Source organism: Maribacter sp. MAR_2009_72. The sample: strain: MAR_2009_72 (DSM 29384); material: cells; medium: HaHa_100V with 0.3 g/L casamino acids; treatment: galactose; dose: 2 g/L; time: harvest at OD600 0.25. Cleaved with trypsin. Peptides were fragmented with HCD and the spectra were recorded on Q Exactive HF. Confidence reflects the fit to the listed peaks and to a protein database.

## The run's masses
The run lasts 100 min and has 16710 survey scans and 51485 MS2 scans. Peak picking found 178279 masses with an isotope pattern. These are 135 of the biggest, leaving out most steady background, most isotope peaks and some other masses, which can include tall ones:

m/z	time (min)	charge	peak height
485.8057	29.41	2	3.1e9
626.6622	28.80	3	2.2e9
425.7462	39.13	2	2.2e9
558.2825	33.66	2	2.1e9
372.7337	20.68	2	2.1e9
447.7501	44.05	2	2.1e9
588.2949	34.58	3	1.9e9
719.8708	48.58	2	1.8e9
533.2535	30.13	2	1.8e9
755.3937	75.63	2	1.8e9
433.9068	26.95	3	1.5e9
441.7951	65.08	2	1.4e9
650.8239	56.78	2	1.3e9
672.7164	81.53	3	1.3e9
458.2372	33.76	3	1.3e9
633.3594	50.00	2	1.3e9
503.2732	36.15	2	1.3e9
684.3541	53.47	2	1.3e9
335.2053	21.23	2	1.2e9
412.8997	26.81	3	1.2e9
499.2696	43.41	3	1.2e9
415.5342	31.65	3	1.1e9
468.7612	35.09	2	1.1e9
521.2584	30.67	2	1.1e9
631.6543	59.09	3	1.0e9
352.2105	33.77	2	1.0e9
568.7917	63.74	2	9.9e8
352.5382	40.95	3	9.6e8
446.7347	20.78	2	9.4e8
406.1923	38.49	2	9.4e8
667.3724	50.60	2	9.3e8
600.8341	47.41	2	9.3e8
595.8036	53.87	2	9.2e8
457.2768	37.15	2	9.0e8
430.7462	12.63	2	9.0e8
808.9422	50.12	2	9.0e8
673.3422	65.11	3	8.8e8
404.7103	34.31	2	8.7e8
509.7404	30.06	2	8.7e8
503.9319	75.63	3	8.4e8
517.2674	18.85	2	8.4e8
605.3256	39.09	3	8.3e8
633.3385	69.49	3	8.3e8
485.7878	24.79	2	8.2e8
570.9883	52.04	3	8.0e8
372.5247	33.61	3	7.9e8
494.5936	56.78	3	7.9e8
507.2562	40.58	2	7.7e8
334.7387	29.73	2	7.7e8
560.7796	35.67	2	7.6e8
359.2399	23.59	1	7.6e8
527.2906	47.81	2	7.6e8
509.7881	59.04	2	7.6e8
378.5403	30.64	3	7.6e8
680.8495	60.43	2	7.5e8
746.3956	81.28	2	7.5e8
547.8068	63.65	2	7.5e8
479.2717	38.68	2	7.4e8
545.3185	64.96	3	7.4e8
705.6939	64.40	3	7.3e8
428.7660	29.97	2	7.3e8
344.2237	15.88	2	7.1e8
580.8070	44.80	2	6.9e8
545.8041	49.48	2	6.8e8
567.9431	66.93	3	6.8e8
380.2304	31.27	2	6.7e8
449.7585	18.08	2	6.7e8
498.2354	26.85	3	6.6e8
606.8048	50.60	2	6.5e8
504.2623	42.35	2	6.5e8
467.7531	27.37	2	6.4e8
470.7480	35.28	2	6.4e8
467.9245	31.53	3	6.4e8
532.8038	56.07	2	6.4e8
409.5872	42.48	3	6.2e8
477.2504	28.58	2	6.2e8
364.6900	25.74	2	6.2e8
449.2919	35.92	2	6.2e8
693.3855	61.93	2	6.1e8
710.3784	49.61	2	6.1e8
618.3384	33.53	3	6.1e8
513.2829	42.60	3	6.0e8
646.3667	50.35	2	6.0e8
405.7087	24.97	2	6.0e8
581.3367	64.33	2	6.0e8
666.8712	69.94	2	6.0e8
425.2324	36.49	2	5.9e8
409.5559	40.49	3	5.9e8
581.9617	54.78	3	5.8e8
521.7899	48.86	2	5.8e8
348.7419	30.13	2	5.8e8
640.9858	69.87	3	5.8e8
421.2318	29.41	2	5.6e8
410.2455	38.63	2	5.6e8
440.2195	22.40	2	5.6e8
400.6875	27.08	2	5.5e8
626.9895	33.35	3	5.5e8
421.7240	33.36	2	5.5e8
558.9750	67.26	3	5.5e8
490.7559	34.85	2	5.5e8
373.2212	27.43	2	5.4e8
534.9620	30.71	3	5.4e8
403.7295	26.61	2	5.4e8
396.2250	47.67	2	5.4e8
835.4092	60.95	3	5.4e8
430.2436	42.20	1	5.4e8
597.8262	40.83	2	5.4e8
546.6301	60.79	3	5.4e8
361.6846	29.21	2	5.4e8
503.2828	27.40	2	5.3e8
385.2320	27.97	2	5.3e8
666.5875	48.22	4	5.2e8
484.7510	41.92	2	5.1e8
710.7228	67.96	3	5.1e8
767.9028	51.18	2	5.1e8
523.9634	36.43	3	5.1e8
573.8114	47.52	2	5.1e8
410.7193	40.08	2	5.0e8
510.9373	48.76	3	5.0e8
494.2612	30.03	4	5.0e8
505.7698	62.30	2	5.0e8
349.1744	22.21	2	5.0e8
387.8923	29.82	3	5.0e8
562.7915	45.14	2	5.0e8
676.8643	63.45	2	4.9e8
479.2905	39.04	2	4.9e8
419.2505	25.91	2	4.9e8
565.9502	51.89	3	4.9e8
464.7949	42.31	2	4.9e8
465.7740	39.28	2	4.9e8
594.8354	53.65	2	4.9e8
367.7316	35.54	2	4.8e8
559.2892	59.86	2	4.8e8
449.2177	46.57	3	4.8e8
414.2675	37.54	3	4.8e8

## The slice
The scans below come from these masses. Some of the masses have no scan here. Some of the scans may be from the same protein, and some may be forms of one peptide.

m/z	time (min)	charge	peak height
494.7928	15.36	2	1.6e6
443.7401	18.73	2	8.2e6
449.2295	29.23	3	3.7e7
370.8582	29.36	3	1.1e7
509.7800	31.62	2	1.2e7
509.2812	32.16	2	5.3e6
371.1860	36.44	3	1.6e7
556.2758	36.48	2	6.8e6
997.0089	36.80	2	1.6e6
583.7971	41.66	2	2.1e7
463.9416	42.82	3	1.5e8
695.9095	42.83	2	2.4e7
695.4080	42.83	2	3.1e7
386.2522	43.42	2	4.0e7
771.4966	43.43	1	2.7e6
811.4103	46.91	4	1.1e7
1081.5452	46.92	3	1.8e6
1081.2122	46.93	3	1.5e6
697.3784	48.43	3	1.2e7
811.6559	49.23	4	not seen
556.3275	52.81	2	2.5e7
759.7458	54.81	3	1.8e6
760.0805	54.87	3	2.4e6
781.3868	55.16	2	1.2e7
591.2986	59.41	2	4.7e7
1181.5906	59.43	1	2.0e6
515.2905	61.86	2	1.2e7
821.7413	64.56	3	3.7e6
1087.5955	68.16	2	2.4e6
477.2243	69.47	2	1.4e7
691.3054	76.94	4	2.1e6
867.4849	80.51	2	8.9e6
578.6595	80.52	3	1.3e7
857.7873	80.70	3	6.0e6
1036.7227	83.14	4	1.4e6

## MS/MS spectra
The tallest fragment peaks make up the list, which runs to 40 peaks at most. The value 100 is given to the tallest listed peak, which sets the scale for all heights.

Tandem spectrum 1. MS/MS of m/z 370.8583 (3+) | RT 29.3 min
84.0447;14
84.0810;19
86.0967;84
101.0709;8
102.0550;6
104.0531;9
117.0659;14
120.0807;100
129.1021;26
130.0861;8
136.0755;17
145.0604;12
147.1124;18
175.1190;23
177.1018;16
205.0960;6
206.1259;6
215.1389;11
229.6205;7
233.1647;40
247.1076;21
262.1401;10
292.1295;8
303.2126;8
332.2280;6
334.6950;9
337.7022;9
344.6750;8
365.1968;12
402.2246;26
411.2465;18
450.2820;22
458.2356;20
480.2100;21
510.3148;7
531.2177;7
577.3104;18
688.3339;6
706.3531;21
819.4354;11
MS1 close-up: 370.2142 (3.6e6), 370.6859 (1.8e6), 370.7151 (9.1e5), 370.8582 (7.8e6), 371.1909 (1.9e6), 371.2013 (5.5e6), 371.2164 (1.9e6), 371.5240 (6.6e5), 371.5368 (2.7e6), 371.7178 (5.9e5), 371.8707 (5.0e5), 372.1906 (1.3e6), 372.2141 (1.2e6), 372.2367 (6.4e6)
Interpretation: SGFLEMNGKK
Confidence: 0.99
Could also be: none close
Peak annotations: 84.0447 (imm(E-H2O)); 84.0810 (imm(K-NH3)); 86.0967 (imm(L/I)); 102.0550 (imm(E)); 104.0531 (imm(M)); 117.0659 (a2); 120.0807 (imm(F)); 129.1021 (y1-H2O); 130.0861 (y1-NH3); 145.0604 (b2); 147.1124 (y1); 177.1018 (int(GF-CO)); 205.0960 (int(GF)); 292.1295 (b3); 332.2280 (y3); 344.6750 (y6-H2O++); 577.3104 (y5); 706.3531 (y6); 819.4354 (y7)

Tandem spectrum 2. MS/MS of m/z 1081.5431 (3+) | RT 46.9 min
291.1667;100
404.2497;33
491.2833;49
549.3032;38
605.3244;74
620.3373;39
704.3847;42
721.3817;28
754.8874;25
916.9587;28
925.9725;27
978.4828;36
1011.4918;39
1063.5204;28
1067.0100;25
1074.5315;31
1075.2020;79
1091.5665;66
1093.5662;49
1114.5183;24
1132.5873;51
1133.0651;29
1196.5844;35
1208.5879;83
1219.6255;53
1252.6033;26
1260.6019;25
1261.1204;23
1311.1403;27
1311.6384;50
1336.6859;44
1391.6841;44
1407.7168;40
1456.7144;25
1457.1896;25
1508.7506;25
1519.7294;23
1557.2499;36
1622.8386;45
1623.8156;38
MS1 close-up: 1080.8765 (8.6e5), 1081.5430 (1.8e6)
Interpretation: KSLGYATQEIQGDQVNTAKDQNFVNSLSGK with an M+2 precursor
Confidence: 0.95
Could also be: none close
Peak annotations: 291.1667 (y3); 404.2497 (y4); 491.2833 (y5); 549.3032 (b5); 605.3244 (y6); 620.3373 (b6); 704.3847 (y7); 721.3817 (b7); 754.8874 (y14++); 916.9587 (y17-NH3++); 978.4828 (b9); 1011.4918 (y19++); 1067.0100 (y20-NH3++); 1074.5315 (b20++); 1075.2020 (p-NH3+++); 1091.5665 (b10); 1093.5662 (y10); 1196.5844 (y22++); 1208.5879 (y11); 1219.6255 (b11); 1260.6019 (y23++); 1311.1403 (y24++); 1311.6384 (y24++ isotope); 1336.6859 (y12); 1391.6841 (b13); 1407.7168 (y13); 1456.7144 (y27++); 1508.7506 (y14); 1519.7294 (b14); 1622.8386 (y15)

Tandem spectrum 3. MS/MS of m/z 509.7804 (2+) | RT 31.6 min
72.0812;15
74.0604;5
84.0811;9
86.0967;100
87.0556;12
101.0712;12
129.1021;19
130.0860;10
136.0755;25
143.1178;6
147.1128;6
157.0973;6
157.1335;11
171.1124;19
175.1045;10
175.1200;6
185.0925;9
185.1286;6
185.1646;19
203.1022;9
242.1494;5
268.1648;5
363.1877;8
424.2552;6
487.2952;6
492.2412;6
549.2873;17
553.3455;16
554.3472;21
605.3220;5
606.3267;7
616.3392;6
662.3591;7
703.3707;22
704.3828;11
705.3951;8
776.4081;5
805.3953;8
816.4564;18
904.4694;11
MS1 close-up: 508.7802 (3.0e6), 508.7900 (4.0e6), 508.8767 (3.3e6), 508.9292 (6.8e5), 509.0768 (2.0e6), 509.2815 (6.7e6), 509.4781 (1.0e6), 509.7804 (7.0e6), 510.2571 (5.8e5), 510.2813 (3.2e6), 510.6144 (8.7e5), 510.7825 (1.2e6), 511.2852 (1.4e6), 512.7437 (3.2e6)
Interpretation: LGANISVTDK with an M+1 precursor
Confidence: 0.99
Could also be: none close
Source protein: 3-phosphoshikimate 1-carboxyvinyltransferase (aroA, A0A1H4JHQ0, Maribacter dokdonensis)
Peak annotations: 72.0812 (imm(V)); 74.0604 (imm(T)); 84.0811 (imm(K-NH3)); 86.0967 (imm(L/I)); 87.0556 (imm(N)); 129.1021 (y1-H2O); 130.0860 (y1-NH3); 143.1178 (a2); 147.1128 (y1); 171.1124 (b2); 242.1494 (b3); 363.1877 (y3); 549.2873 (y5); 776.4081 (y7); 904.4694 (y9)

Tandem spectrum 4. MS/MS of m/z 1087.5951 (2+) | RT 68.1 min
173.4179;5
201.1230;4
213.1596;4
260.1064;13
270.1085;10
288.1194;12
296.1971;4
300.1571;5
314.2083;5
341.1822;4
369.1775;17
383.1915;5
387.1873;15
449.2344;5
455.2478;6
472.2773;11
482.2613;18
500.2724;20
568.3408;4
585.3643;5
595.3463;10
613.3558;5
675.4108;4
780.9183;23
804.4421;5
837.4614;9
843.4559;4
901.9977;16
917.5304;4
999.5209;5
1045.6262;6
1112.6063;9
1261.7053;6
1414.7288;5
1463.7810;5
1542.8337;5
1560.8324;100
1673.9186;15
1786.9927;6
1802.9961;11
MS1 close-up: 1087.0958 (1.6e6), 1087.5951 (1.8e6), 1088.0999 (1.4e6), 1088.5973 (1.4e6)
Interpretation: GETVLLPAMTDKIELLSSGAK with an M+1 precursor
Confidence: 0.99
Could also be: none close
Peak annotations: 201.1230 (y2-NH3); 213.1596 (int(VL)); 270.1085 (b3-H2O); 288.1194 (b3); 296.1971 (int(TVL-H2O)); 314.2083 (int(TVL)); 369.1775 (b4-H2O); 387.1873 (b4); 449.2344 (y5); 472.2773 (a5); 482.2613 (b5-H2O); 500.2724 (b5); 585.3643 (a6); 595.3463 (b6-H2O); 613.3558 (b6); 675.4108 (y7); 780.9183 (y15++); 804.4421 (y8); 837.4614 (y16++); 917.5304 (y9); 1045.6262 (y10); 1261.7053 (y12); 1463.7810 (y14); 1542.8337 (y15-H2O); 1560.8324 (y15); 1673.9186 (y16); 1786.9927 (y17)

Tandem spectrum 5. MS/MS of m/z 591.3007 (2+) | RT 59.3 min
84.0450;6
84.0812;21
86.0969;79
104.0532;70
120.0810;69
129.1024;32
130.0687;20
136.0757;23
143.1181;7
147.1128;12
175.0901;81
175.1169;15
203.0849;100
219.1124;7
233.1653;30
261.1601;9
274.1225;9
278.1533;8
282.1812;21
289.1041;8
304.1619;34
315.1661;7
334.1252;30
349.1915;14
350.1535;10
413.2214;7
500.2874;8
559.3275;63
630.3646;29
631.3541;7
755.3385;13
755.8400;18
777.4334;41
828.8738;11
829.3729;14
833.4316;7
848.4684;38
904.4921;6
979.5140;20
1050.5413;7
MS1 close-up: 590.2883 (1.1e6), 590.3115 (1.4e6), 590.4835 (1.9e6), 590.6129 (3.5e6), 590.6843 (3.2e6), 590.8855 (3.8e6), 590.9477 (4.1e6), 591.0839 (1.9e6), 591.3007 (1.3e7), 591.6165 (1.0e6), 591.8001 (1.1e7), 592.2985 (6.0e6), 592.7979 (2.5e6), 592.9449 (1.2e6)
Interpretation: MAMAFAPLAMK
Confidence: 0.99
Could also be: none close
Source protein: 3-phosphoshikimate 1-carboxyvinyltransferase (aroA, A0A1H4JHQ0, Maribacter dokdonensis)
Peak annotations: 84.0812 (imm(K-NH3)); 86.0969 (imm(L/I)); 104.0532 (imm(M)); 120.0810 (imm(F)); 129.1024 (y1-H2O); 147.1128 (y1); 175.0901 (a2); 203.0849 (b2); 219.1124 (int(AF)); 274.1225 (int(AMA)); 278.1533 (y2); 282.1812 (int(APL)); 334.1252 (b3); 349.1915 (y3); 350.1535 (int(MAF)); 413.2214 (int(PLAM)); 559.3275 (y5); 630.3646 (y6); 777.4334 (y7); 848.4684 (y8); 979.5140 (y9); 1050.5413 (y10)

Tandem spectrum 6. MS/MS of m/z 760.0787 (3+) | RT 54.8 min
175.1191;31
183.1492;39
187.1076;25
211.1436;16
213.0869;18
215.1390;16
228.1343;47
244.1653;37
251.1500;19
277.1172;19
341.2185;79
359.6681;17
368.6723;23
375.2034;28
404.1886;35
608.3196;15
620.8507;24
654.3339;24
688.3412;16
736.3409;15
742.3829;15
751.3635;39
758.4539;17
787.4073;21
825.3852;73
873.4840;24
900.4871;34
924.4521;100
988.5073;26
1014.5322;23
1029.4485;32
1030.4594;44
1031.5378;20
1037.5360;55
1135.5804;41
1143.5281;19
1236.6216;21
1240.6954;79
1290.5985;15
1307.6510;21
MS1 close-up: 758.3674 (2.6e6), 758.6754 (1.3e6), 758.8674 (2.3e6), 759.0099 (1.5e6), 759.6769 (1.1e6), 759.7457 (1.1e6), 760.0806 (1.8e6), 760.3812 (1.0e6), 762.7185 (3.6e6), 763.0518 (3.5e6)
Interpretation: HNSINSTAVIPIGAEGVLYPPK with an M+1 precursor
Confidence: 0.60
Could also be: none close
Peak annotations: 183.1492 (int(IP-CO)); 211.1436 (int(IP)); 228.1343 (int(IN)); 244.1653 (y2); 341.2185 (y3); 368.6723 (b7-H2O++); 404.1886 (b8-H2O++); 620.8507 (y12++); 736.3409 (b7-H2O); 825.3852 (b8); 924.4521 (b9); 1037.5360 (b10); 1240.6954 (y12)

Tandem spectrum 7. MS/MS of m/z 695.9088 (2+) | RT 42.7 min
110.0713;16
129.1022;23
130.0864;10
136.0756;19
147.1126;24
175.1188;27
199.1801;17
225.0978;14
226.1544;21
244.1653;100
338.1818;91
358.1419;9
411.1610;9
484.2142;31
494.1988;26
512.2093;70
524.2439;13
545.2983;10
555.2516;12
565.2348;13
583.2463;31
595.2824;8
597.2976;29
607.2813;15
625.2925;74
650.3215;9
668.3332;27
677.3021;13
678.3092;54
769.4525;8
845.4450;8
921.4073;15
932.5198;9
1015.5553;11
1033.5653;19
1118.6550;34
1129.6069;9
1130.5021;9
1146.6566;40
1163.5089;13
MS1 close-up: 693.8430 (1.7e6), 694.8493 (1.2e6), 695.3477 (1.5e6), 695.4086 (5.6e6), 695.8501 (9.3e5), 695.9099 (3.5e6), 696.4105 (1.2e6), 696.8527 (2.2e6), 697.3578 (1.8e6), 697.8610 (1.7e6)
Interpretation: LREVTLGYTLPK with an M+1 precursor
Confidence: 0.90
Could also be: none close
Peak annotations: 129.1022 (y1-H2O); 130.0864 (y1-NH3); 136.0756 (imm(Y)); 147.1126 (y1); 226.1544 (y2-H2O); 244.1653 (y2); 769.4525 (b7); 932.5198 (b8); 1015.5553 (b9-H2O); 1033.5653 (b9); 1118.6550 (a10); 1146.6566 (b10)

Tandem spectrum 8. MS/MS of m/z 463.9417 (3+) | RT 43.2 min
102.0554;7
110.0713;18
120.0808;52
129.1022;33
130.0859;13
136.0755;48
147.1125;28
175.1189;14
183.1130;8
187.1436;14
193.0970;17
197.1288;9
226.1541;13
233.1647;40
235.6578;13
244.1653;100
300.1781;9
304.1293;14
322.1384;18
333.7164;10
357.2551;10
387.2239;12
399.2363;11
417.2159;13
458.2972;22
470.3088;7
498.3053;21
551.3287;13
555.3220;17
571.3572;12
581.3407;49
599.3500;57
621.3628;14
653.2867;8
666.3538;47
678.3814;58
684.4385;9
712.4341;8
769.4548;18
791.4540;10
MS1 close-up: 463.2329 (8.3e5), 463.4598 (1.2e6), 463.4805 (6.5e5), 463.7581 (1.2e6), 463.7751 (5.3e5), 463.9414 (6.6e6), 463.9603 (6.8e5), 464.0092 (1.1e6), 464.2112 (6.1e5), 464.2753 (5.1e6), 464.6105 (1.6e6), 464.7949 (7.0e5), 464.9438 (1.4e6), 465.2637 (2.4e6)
Interpretation: LREVTLGYTLPK
Confidence: 0.99
Could also be: none close
Peak annotations: 102.0554 (imm(E)); 129.1022 (y1-H2O); 130.0859 (y1-NH3); 136.0755 (imm(Y)); 147.1125 (y1); 226.1541 (y2-H2O); 244.1653 (y2); 300.1781 (b5++); 304.1293 (int(GYT-H2O)); 322.1384 (int(GYT)); 399.2363 (b3); 458.2972 (y4); 470.3088 (a4); 498.3053 (b4); 571.3572 (a5); 581.3407 (b5-H2O); 599.3500 (b5); 621.3628 (y5); 678.3814 (y6); 684.4385 (a6); 712.4341 (b6); 769.4548 (b7)

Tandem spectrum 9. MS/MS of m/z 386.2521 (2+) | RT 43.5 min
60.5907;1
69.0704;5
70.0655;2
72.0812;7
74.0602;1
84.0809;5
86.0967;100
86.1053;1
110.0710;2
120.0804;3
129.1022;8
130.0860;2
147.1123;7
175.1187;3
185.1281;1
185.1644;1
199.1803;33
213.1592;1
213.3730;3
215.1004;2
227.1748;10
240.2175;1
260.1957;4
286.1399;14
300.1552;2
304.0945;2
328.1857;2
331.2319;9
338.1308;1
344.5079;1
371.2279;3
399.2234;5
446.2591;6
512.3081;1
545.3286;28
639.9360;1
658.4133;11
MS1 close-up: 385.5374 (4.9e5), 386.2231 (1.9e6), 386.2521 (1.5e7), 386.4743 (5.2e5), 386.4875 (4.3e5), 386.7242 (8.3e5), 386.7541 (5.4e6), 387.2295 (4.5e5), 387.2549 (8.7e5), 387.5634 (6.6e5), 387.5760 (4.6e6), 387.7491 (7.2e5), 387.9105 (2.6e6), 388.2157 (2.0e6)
Interpretation: ILVDALK
Confidence: 0.95
Could also be: none close
Source protein: 3-phosphoshikimate 1-carboxyvinyltransferase (aroA, A0A1H4JHQ0, Maribacter dokdonensis)
Peak annotations: 72.0812 (imm(V)); 84.0809 (imm(K-NH3)); 86.0967 (imm(L/I)); 129.1022 (y1-H2O); 130.0860 (y1-NH3); 147.1123 (y1); 185.1281 (int(AL)); 185.1644 (int(LV-CO)); 199.1803 (a2); 213.1592 (int(LV)); 215.1004 (int(VD)); 227.1748 (b2); 260.1957 (y2); 286.1399 (int(VDA)); 300.1552 (int(DAL)); 328.1857 (int(LVD)); 331.2319 (y3); 399.2234 (int(LVDA)); 446.2591 (y4); 512.3081 (b5); 545.3286 (y5); 658.4133 (y6)

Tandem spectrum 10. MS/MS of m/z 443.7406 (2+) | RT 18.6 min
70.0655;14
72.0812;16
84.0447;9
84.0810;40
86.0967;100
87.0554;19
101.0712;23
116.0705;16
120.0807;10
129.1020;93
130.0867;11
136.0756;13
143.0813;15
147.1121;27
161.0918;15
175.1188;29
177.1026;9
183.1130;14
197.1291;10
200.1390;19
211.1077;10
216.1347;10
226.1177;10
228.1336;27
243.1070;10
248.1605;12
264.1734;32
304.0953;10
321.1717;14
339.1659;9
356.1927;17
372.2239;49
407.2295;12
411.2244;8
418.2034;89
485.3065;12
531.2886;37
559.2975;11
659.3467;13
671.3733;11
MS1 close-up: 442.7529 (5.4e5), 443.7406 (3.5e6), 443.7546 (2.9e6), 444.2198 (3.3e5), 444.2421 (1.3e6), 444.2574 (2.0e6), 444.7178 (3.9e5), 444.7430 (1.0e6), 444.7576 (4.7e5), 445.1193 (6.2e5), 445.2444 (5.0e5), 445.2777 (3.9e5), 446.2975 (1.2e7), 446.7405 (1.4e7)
Interpretation: LNQIGADR
Confidence: 0.95
Could also be: none close
Peak annotations: 84.0447 (imm(Q-NH3)); 86.0967 (imm(L/I)); 87.0554 (imm(N)); 101.0712 (imm(Q)); 175.1188 (y1); 200.1390 (a2); 211.1077 (b2-NH3); 228.1336 (b2); 243.1070 (int(NQ)); 321.1717 (y6-H2O++); 339.1659 (b3-NH3); 356.1927 (b3); 418.2034 (y4); 531.2886 (y5); 659.3467 (y6)

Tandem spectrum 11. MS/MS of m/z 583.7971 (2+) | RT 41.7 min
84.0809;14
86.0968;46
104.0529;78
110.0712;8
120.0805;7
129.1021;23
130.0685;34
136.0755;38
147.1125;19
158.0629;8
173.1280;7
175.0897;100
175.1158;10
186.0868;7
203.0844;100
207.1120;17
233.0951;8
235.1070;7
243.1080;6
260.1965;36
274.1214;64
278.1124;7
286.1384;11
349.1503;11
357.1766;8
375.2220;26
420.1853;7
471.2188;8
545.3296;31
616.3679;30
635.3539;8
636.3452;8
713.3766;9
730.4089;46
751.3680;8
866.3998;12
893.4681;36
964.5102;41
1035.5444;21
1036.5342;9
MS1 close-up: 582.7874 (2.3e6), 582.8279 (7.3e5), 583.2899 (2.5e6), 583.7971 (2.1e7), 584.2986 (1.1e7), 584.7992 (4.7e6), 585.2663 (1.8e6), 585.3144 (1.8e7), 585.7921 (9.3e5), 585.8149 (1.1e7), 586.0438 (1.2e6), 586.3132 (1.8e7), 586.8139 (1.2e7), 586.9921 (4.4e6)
Interpretation: MAAYNAGIDLK
Confidence: 0.99
Could also be: none close
Peak annotations: 84.0809 (imm(K-NH3)); 86.0968 (imm(L/I)); 104.0529 (imm(M)); 129.1021 (y1-H2O); 136.0755 (imm(Y)); 147.1125 (y1); 175.0897 (a2); 186.0868 (int(NA)); 203.0844 (b2); 207.1120 (int(AY-CO)); 235.1070 (int(AY)); 243.1080 (int(NAG)); 260.1965 (y2); 274.1214 (b3); 278.1124 (int(YN)); 286.1384 (int(GID)); 349.1503 (int(AYN)); 357.1766 (int(AGID)); 375.2220 (y3); 420.1853 (int(AAYN)); 545.3296 (y5); 616.3679 (y6); 713.3766 (y7-NH3); 730.4089 (y7); 893.4681 (y8); 964.5102 (y9); 1035.5444 (y10)

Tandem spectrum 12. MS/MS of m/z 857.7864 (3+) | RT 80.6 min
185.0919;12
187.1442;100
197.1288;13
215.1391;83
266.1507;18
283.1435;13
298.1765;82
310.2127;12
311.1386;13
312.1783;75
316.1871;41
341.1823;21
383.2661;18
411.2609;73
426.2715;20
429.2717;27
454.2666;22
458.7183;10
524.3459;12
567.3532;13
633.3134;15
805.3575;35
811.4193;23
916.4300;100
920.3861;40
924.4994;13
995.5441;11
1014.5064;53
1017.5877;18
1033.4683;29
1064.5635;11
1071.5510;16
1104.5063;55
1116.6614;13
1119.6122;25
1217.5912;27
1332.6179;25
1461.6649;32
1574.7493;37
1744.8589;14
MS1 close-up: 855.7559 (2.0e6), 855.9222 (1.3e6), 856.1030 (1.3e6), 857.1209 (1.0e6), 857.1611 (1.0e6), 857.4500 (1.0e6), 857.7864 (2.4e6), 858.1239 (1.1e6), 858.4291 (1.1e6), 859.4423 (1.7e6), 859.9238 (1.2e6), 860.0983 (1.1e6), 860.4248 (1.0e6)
Interpretation: TLTIIPSVGILEDIAIDTYNDHR with an M+2 precursor
Confidence: 0.99
Could also be: none close
Source protein: 3-phosphoshikimate 1-carboxyvinyltransferase (aroA, A0A1H4JHQ0, Maribacter dokdonensis)
Peak annotations: 185.0919 (int(PS)); 187.1442 (a2); 197.1288 (b2-H2O); 215.1391 (b2); 298.1765 (b3-H2O); 312.1783 (y2); 316.1871 (b3); 341.1823 (int(PSVG)); 383.2661 (int(VGIL)); 411.2609 (b4-H2O); 429.2717 (b4); 454.2666 (int(PSVGI)); 524.3459 (b5-H2O); 567.3532 (int(PSVGIL)); 805.3575 (y6); 920.3861 (y7); 1014.5064 (y18++); 1033.4683 (y8); 1104.5063 (y9); 1217.5912 (y10); 1332.6179 (y11); 1461.6649 (y12); 1574.7493 (y13); 1744.8589 (y15)

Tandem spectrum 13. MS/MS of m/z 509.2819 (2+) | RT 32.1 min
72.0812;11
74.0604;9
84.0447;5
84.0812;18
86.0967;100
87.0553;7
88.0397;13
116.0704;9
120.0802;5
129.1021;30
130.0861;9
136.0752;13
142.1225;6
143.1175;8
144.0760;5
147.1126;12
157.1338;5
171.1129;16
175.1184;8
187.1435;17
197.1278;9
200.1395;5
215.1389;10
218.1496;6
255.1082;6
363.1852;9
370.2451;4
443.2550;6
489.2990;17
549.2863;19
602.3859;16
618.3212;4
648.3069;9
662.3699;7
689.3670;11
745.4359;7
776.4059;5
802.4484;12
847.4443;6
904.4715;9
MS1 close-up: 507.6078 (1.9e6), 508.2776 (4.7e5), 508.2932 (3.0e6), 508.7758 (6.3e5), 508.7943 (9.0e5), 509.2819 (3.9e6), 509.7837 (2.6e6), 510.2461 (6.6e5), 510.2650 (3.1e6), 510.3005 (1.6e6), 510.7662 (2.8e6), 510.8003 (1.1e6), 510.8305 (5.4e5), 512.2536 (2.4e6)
Interpretation: LGANISVTDK
Confidence: 0.99
Could also be: none close
Source protein: 3-phosphoshikimate 1-carboxyvinyltransferase (aroA, A0A1H4JHQ0, Maribacter dokdonensis)
Peak annotations: 72.0812 (imm(V)); 74.0604 (imm(T)); 84.0812 (imm(K-NH3)); 86.0967 (imm(L/I)); 87.0553 (imm(N)); 88.0397 (imm(D)); 129.1021 (y1-H2O); 130.0861 (y1-NH3); 143.1175 (a2); 147.1126 (y1); 171.1129 (b2); 363.1852 (y3); 549.2863 (y5); 662.3699 (y6); 776.4059 (y7); 847.4443 (y8); 904.4715 (y9)

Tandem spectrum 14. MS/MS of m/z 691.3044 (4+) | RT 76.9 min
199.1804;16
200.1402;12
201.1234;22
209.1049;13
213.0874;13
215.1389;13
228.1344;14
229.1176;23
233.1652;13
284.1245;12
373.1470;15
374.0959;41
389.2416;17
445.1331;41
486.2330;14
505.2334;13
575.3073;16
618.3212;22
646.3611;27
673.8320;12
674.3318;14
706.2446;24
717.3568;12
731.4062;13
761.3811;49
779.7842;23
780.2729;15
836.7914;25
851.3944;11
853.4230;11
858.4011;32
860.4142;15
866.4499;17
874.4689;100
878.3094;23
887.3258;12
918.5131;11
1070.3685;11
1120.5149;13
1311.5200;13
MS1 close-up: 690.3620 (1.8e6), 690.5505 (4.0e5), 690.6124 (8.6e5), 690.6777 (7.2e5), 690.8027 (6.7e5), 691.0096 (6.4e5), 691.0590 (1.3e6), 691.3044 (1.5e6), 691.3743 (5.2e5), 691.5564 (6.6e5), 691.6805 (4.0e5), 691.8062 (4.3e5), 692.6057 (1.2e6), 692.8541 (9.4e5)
Interpretation: not identified

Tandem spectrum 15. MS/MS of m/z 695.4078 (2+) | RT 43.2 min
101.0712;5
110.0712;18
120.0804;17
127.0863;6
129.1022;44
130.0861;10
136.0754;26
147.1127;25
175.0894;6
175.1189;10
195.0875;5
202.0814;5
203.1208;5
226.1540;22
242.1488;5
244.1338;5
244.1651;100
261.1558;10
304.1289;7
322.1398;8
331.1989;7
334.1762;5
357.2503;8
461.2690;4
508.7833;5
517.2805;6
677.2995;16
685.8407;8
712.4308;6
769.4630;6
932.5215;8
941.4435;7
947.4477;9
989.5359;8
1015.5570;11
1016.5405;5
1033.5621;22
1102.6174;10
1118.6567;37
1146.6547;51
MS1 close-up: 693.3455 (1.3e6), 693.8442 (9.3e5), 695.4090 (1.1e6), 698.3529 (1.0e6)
Same neutral mass as scan 8, in a different charge state and at about the same time. The peaks in common include scan 8's b6, b7, y1 and y2.
Interpretation: LREVTLGYTLPK
Confidence: 0.99
Could also be: none close
Peak annotations: 129.1022 (y1-H2O); 130.0861 (y1-NH3); 136.0754 (imm(Y)); 147.1127 (y1); 226.1540 (y2-H2O); 244.1651 (y2); 304.1289 (int(GYT-H2O)); 322.1398 (int(GYT)); 334.1762 (int(LGY)); 357.2503 (y3); 508.7833 (b9-NH3++); 517.2805 (b9++); 712.4308 (b6); 769.4630 (b7); 932.5215 (b8); 1015.5570 (b9-H2O); 1016.5405 (b9-NH3); 1033.5621 (b9); 1102.6174 (y10-H2O); 1118.6567 (a10); 1146.6547 (b10)

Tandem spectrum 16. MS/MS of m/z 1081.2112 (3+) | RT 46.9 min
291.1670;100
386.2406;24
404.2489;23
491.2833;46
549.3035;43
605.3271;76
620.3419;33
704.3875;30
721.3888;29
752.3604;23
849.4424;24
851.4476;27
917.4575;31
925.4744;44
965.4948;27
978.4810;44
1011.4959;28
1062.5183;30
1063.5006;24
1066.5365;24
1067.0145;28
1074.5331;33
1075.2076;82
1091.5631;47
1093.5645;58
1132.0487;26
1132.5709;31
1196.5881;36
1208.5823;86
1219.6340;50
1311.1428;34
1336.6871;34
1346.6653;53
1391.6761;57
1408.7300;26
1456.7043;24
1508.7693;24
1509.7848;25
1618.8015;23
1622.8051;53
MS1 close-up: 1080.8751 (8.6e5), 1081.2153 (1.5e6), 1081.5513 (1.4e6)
Interpretation: KSLGYATQEIQGDQVNTAKDQNFVNSLSGK with an M+1 precursor
Confidence: 0.99
Could also be: none close
Peak annotations: 291.1670 (y3); 386.2406 (b4); 404.2489 (y4); 491.2833 (y5); 549.3035 (b5); 605.3271 (y6); 620.3419 (b6); 704.3875 (y7); 721.3888 (b7); 849.4424 (b8); 851.4476 (y8); 917.4575 (b17++); 925.4744 (y17++); 965.4948 (y9); 978.4810 (b9); 1011.4959 (y19++); 1066.5365 (y20-H2O++); 1067.0145 (y20-NH3++); 1074.5331 (b20++); 1075.2076 (p-NH3+++); 1091.5631 (b10); 1093.5645 (y10); 1132.0487 (y21++); 1196.5881 (y22++); 1208.5823 (y11); 1219.6340 (b11); 1311.1428 (y24++); 1336.6871 (y12); 1346.6653 (y25++); 1391.6761 (b13); 1456.7043 (y27++); 1508.7693 (y14); 1509.7848 (y14 isotope); 1618.8015 (b15); 1622.8051 (y15)

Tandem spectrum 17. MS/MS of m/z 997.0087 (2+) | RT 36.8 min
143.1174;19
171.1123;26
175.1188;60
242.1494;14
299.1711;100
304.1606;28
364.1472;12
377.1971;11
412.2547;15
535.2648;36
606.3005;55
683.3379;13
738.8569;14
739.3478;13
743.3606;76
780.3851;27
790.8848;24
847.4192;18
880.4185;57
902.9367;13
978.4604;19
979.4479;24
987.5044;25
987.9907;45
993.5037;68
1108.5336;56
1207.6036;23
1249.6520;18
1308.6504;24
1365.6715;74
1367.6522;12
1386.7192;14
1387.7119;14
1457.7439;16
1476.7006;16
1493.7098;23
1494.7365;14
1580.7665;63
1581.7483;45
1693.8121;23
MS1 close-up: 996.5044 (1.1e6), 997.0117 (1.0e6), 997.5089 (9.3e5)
Interpretation: GLQISQGTVDIHHAGTAMR with an M+1 precursor
Confidence: 0.90
Could also be: none close
Peak annotations: 143.1174 (a2); 171.1123 (b2); 175.1188 (y1); 242.1494 (int(LQ)); 299.1711 (b3); 377.1971 (y3); 412.2547 (b4); 535.2648 (y5); 606.3005 (y6); 683.3379 (y13++); 738.8569 (y14-NH3++); 743.3606 (y7); 790.8848 (y15++); 847.4192 (y16++); 880.4185 (y8); 902.9367 (y17-NH3++); 987.5044 (p-H2O++); 987.9907 (p-NH3++); 993.5037 (y9); 1108.5336 (y10); 1207.6036 (y11); 1249.6520 (b12); 1308.6504 (y12); 1365.6715 (y13); 1386.7192 (b13); 1387.7119 (b13 isotope); 1457.7439 (b14); 1476.7006 (y14-NH3); 1493.7098 (y14); 1580.7665 (y15)

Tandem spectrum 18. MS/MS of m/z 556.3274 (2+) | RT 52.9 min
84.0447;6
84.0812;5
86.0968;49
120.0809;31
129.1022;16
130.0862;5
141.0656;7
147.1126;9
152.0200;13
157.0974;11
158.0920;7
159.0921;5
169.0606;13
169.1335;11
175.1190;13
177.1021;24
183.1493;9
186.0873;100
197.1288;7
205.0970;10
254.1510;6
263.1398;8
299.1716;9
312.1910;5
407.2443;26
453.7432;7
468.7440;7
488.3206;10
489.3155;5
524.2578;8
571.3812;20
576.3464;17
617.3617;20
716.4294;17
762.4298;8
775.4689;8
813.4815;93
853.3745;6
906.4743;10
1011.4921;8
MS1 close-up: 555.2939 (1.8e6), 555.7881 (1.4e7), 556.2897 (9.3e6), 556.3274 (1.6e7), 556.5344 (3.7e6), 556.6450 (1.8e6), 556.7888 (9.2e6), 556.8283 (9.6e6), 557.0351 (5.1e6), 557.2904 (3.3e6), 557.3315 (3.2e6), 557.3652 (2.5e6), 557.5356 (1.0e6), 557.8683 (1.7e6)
Interpretation: ANLPVESLIR
Confidence: 0.99
Could also be: none close
Peak annotations: 84.0447 (imm(E-H2O)); 86.0968 (imm(L/I)); 158.0920 (a2); 169.0606 (b2-NH3); 169.1335 (int(PV-CO)); 175.1190 (y1); 186.0873 (b2); 197.1288 (int(PV)); 299.1716 (b3); 407.2443 (y7++); 488.3206 (y4); 617.3617 (y5); 716.4294 (y6); 813.4815 (y7)

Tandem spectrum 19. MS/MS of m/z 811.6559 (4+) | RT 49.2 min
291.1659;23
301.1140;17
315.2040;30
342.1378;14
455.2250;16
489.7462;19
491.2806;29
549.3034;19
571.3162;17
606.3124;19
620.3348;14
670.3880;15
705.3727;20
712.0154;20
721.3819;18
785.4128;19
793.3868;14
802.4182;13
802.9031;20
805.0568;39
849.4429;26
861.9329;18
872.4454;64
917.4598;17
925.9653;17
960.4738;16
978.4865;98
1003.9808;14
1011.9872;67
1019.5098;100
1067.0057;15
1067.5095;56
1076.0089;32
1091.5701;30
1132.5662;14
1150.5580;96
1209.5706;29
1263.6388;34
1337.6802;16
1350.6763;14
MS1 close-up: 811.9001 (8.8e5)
Interpretation: KSLGYATQEIQGDQVNTAKDQNFVN[+0.9840]SLSGK with an M+2 precursor
Confidence: 0.90
Could also be: none close
Peak annotations: 291.1659 (y3); 301.1140 (int(QGD)); 489.7462 (b9++); 491.2806 (y5); 549.3034 (b5); 606.3124 (y6); 620.3348 (b6); 705.3727 (y7); 721.3819 (b7); 849.4429 (b8); 861.9329 (y16++); 917.4598 (b17++); 925.9653 (y17++); 960.4738 (b9-H2O); 978.4865 (b9); 1011.9872 (y19++); 1067.0057 (y20-H2O++); 1067.5095 (y20-NH3++); 1076.0089 (y20++); 1091.5701 (b10); 1132.5662 (y21++); 1209.5706 (y11); 1337.6802 (y12)

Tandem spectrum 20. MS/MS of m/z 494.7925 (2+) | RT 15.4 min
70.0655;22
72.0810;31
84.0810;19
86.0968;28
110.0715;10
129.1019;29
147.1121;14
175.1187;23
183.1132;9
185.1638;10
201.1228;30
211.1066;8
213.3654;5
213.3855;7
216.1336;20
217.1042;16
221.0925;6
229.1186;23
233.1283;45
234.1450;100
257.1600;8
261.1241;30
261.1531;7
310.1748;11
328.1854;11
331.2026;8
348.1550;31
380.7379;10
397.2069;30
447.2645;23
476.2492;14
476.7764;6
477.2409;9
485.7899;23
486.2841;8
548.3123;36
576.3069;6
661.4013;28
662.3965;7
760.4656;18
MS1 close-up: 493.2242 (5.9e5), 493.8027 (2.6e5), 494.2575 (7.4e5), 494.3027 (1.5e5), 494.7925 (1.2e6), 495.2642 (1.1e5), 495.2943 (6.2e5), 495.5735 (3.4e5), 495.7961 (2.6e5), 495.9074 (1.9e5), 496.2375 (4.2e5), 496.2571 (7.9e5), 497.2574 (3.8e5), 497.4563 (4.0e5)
Interpretation: EVVLTGSKR
Confidence: 0.90
Could also be: none close
Source protein: 3-phosphoshikimate 1-carboxyvinyltransferase (aroA, A0A1H4JHQ0, Maribacter dokdonensis)
Peak annotations: 72.0810 (imm(V)); 84.0810 (imm(K-NH3)); 86.0968 (imm(L/I)); 175.1187 (y1); 201.1228 (a2); 211.1066 (b2-H2O); 216.1336 (int(SK)); 229.1186 (b2); 310.1748 (b3-H2O); 328.1854 (b3); 331.2026 (y6++); 380.7379 (y7++); 447.2645 (y4); 485.7899 (p-H2O++); 486.2841 (p-NH3++); 548.3123 (y5); 661.4013 (y6); 760.4656 (y7)

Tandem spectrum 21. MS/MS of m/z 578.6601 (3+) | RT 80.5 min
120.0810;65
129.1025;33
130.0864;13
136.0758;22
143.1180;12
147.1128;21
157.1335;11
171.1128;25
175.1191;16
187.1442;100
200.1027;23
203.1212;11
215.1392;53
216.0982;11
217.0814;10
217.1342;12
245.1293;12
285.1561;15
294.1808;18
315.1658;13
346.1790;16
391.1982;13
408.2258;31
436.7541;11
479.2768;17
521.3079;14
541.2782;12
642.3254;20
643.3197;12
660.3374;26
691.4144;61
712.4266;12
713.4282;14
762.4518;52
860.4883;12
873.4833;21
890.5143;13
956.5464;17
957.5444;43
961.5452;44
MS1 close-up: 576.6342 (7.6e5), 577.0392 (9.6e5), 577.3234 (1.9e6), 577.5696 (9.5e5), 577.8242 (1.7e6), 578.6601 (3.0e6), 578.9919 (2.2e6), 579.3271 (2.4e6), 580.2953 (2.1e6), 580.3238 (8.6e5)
Interpretation: TLMVNTIAQALGLNFK
Confidence: 0.99
Could also be: none close
Peak annotations: 120.0810 (imm(F)); 129.1025 (y1-H2O); 130.0864 (y1-NH3); 143.1180 (int(LG-CO)); 147.1128 (y1); 171.1128 (int(LG)); 187.1442 (a2); 200.1027 (int(AQ)); 215.1392 (b2); 216.0982 (int(NT)); 285.1561 (int(GLN)); 294.1808 (y2); 315.1658 (int(VNT)); 346.1790 (b3); 391.1982 (y3-NH3); 408.2258 (y3); 521.3079 (y4); 541.2782 (b5-H2O); 642.3254 (b6-H2O); 643.3197 (b6-NH3); 660.3374 (b6); 691.4144 (y6); 762.4518 (y7); 873.4833 (y8-NH3); 890.5143 (y8); 961.5452 (y9)

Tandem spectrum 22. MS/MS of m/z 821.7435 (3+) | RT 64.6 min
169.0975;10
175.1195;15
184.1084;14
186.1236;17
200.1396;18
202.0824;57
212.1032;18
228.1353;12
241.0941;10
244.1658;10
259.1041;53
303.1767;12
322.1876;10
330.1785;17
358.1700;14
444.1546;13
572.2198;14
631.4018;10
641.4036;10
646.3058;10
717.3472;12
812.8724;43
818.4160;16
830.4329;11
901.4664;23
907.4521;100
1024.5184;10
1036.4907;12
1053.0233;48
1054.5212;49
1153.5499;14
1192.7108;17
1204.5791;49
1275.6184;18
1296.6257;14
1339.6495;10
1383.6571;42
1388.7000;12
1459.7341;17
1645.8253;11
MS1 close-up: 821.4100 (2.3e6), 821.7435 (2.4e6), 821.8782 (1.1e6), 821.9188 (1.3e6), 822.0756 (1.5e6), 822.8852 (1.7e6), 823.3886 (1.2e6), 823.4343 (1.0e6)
Interpretation: no peptide assigned

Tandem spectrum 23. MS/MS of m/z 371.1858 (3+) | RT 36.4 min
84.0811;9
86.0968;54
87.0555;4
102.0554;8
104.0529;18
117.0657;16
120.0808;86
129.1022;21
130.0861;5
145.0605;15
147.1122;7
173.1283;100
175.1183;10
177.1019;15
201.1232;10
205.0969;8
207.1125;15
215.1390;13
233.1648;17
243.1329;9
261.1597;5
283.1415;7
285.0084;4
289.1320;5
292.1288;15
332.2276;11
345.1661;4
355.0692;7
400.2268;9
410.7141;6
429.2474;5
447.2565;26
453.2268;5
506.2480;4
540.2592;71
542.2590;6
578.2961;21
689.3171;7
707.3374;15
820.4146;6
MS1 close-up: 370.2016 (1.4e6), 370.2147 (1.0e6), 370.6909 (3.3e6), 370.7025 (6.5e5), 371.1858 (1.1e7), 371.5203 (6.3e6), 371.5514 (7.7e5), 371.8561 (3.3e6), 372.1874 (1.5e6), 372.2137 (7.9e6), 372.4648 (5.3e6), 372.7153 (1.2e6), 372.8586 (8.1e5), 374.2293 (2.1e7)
Relative to scan 1, this peptide measures about 0.98 Da heavier. The peaks in common include scan 1's b2, b3, y1 and y3. Shifted by that mass: that scan's y5 to 578.2961, y6 to 707.3374, y7 to 820.4146.
Interpretation: SGFLEMN[+0.9840]GKK
Confidence: 0.99
Could also be: none close
Peak annotations: 84.0811 (imm(K-NH3)); 86.0968 (imm(L/I)); 102.0554 (imm(E)); 104.0529 (imm(M)); 117.0657 (a2); 120.0808 (imm(F)); 129.1022 (y1-H2O); 130.0861 (y1-NH3); 145.0605 (b2); 147.1122 (y1); 177.1019 (int(GF-CO)); 205.0969 (int(GF)); 215.1390 (int(LE-CO)); 233.1648 (int(FL-CO)); 243.1329 (int(LE)); 261.1597 (int(FL)); 292.1288 (b3); 332.2276 (y3); 345.1661 (y6-H2O++); 410.7141 (y7++); 429.2474 (y4-H2O); 447.2565 (y4); 578.2961 (y5); 707.3374 (y6); 820.4146 (y7)

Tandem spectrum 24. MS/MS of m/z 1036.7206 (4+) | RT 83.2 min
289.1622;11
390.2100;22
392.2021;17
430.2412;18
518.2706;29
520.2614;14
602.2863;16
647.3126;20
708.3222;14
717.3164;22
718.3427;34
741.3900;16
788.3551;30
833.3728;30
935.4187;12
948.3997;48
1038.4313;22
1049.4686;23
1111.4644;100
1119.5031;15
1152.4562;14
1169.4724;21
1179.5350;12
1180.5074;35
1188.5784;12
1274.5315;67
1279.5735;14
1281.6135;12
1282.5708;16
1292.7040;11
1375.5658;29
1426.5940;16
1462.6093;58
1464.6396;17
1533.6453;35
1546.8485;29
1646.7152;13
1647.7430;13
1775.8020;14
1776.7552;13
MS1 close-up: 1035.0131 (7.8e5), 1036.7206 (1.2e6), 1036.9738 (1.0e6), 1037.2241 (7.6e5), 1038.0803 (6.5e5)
Interpretation: MFLQGMNTDMLTSQGTAIDQAIELASTYYDDAEQTNR with an M+1 precursor
Confidence: 0.90
Could also be: none close
Peak annotations: 289.1622 (y2); 390.2100 (y3); 392.2021 (b3); 518.2706 (y4); 520.2614 (b4); 647.3126 (y5); 708.3222 (b6); 718.3427 (y6); 833.3728 (y7); 948.3997 (y8); 1038.4313 (b9); 1111.4644 (y9); 1152.4562 (b10-NH3); 1169.4724 (b10); 1274.5315 (y10); 1282.5708 (b11); 1375.5658 (y11); 1462.6093 (y12); 1533.6453 (y13); 1646.7152 (y14); 1775.8020 (y15)

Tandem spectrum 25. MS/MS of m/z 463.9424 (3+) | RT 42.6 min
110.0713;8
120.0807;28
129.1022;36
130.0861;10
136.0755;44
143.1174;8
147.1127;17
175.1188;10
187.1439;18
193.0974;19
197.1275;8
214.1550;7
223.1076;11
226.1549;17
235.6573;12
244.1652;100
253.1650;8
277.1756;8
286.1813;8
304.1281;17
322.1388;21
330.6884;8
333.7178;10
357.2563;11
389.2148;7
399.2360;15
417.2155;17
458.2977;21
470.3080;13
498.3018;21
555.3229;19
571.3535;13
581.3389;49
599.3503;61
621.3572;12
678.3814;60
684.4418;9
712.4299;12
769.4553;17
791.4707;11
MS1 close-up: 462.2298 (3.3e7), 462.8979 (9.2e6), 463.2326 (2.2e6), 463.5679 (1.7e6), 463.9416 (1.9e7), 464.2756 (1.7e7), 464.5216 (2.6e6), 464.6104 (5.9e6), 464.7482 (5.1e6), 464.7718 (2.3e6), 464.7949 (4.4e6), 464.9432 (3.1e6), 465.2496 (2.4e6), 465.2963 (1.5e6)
Same precursor as scan 8. Shared peaks include that scan's b5, b6, b7, y1, y2, y4, y5 and y6.
Interpretation: LREVTLGYTLPK
Confidence: 0.99
Could also be: none close
Peak annotations: 129.1022 (y1-H2O); 130.0861 (y1-NH3); 136.0755 (imm(Y)); 147.1127 (y1); 226.1549 (y2-H2O); 244.1652 (y2); 253.1650 (b2-NH3); 304.1281 (int(GYT-H2O)); 322.1388 (int(GYT)); 330.6884 (y6-H2O++); 399.2360 (b3); 458.2977 (y4); 470.3080 (a4); 498.3018 (b4); 571.3535 (a5); 581.3389 (b5-H2O); 599.3503 (b5); 621.3572 (y5); 678.3814 (y6); 684.4418 (a6); 712.4299 (b6); 769.4553 (b7); 791.4707 (y7)

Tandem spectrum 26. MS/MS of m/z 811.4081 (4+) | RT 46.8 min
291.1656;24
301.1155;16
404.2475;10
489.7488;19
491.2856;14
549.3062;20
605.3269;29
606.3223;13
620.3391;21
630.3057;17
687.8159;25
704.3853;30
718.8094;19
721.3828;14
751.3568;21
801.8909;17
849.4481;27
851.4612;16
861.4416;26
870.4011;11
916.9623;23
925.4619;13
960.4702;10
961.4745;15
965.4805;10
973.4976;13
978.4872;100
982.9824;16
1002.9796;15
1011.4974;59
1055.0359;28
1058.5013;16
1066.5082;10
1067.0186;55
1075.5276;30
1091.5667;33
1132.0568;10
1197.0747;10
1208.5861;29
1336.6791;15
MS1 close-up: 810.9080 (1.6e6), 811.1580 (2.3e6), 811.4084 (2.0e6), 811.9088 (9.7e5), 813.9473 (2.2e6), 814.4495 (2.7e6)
Interpretation: KSLGYATQEIQGDQVNTAKDQNFVNSLSGK with an M+2 precursor
Confidence: 0.98
Could also be: none close
Peak annotations: 291.1656 (y3); 301.1155 (int(QGD)); 404.2475 (y4); 489.7488 (b9++); 491.2856 (y5); 549.3062 (b5); 605.3269 (y6); 620.3391 (b6); 630.3057 (b12-NH3++); 704.3853 (y7); 721.3828 (b7); 751.3568 (b14-H2O++); 849.4481 (b8); 851.4612 (y8); 861.4416 (y16++); 916.9623 (y17-NH3++); 925.4619 (y17++); 960.4702 (b9-H2O); 961.4745 (b9-NH3); 978.4872 (b9); 982.9824 (y18++); 1002.9796 (y19-NH3++); 1011.4974 (y19++); 1066.5082 (y20-H2O++); 1067.0186 (y20-NH3++); 1075.5276 (y20++); 1091.5667 (b10); 1132.0568 (y21++); 1208.5861 (y11); 1336.6791 (y12)

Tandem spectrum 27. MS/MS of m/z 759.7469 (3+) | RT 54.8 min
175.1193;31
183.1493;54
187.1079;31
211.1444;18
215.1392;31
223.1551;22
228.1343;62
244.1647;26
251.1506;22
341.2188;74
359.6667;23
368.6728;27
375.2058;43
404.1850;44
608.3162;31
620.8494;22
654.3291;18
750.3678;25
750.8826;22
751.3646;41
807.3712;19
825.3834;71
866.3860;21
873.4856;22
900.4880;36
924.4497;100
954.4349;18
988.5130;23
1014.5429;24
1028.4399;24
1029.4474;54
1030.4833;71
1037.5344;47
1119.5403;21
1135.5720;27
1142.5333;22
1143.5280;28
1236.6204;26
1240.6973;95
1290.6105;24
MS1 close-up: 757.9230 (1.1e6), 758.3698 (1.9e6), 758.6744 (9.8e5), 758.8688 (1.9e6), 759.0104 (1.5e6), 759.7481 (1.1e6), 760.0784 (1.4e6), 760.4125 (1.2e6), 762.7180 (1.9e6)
Interpretation: HNSINSTAVIPIGAEGVLYPPK
Confidence: 0.60
Could also be: none close
Peak annotations: 244.1647 (y2); 341.2188 (y3); 368.6728 (b7-H2O++); 404.1850 (b8-H2O++); 620.8494 (y12++); 807.3712 (b8-H2O); 825.3834 (b8); 924.4497 (b9); 1037.5344 (b10); 1240.6973 (y12)

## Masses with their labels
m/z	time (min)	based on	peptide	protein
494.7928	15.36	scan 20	EVVLTGSKR	aroA
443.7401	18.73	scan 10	LNQIGADR	-
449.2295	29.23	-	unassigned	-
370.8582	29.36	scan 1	SGFLEMNGKK	-
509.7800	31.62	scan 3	LGANISVTDK with an M+1 precursor	aroA
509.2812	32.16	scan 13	LGANISVTDK	aroA
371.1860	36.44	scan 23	SGFLEMN[+0.9840]GKK	-
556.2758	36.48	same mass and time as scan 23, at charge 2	SGFLEMN[+0.9840]GKK	-
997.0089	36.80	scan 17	GLQISQGTVDIHHAGTAMR with an M+1 precursor	-
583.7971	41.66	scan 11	MAAYNAGIDLK	-
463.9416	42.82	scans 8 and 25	LREVTLGYTLPK	-
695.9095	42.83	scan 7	LREVTLGYTLPK with an M+1 precursor	-
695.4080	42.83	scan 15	LREVTLGYTLPK	-
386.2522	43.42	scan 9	ILVDALK	aroA
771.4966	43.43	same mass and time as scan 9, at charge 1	ILVDALK	aroA
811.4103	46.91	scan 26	KSLGYATQEIQGDQVNTAKDQNFVNSLSGK with an M+2 precursor	-
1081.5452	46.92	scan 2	KSLGYATQEIQGDQVNTAKDQNFVNSLSGK with an M+2 precursor	-
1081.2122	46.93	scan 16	KSLGYATQEIQGDQVNTAKDQNFVNSLSGK with an M+1 precursor	-
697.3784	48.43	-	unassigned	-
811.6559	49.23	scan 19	KSLGYATQEIQGDQVNTAKDQNFVN[+0.9840]SLSGK with an M+2 precursor	-
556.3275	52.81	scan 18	ANLPVESLIR	-
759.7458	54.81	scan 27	HNSINSTAVIPIGAEGVLYPPK (uncertain)	-
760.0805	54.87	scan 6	HNSINSTAVIPIGAEGVLYPPK with an M+1 precursor (uncertain)	-
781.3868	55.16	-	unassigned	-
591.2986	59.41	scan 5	MAMAFAPLAMK	aroA
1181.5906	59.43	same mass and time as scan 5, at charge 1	MAMAFAPLAMK	aroA
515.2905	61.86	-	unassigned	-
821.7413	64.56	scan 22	unassigned	-
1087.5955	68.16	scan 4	GETVLLPAMTDKIELLSSGAK with an M+1 precursor	-
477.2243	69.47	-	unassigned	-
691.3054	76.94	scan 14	unassigned	-
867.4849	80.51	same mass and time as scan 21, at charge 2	TLMVNTIAQALGLNFK	-
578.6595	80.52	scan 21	TLMVNTIAQALGLNFK	-
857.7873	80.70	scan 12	TLTIIPSVGILEDIAIDTYNDHR with an M+2 precursor	aroA
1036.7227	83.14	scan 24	MFLQGMNTDMLTSQGTAIDQAIELASTYYDDAEQTNR with an M+1 precursor	-

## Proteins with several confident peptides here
- Scans 3, 5, 9, 12, 13 and 20: 5 peptides of 3-phosphoshikimate 1-carboxyvinyltransferase (aroA, A0A1H4JHQ0, Maribacter dokdonensis). These scans cover residues 87-95, 103-109 and 334-377 of its 409 residues.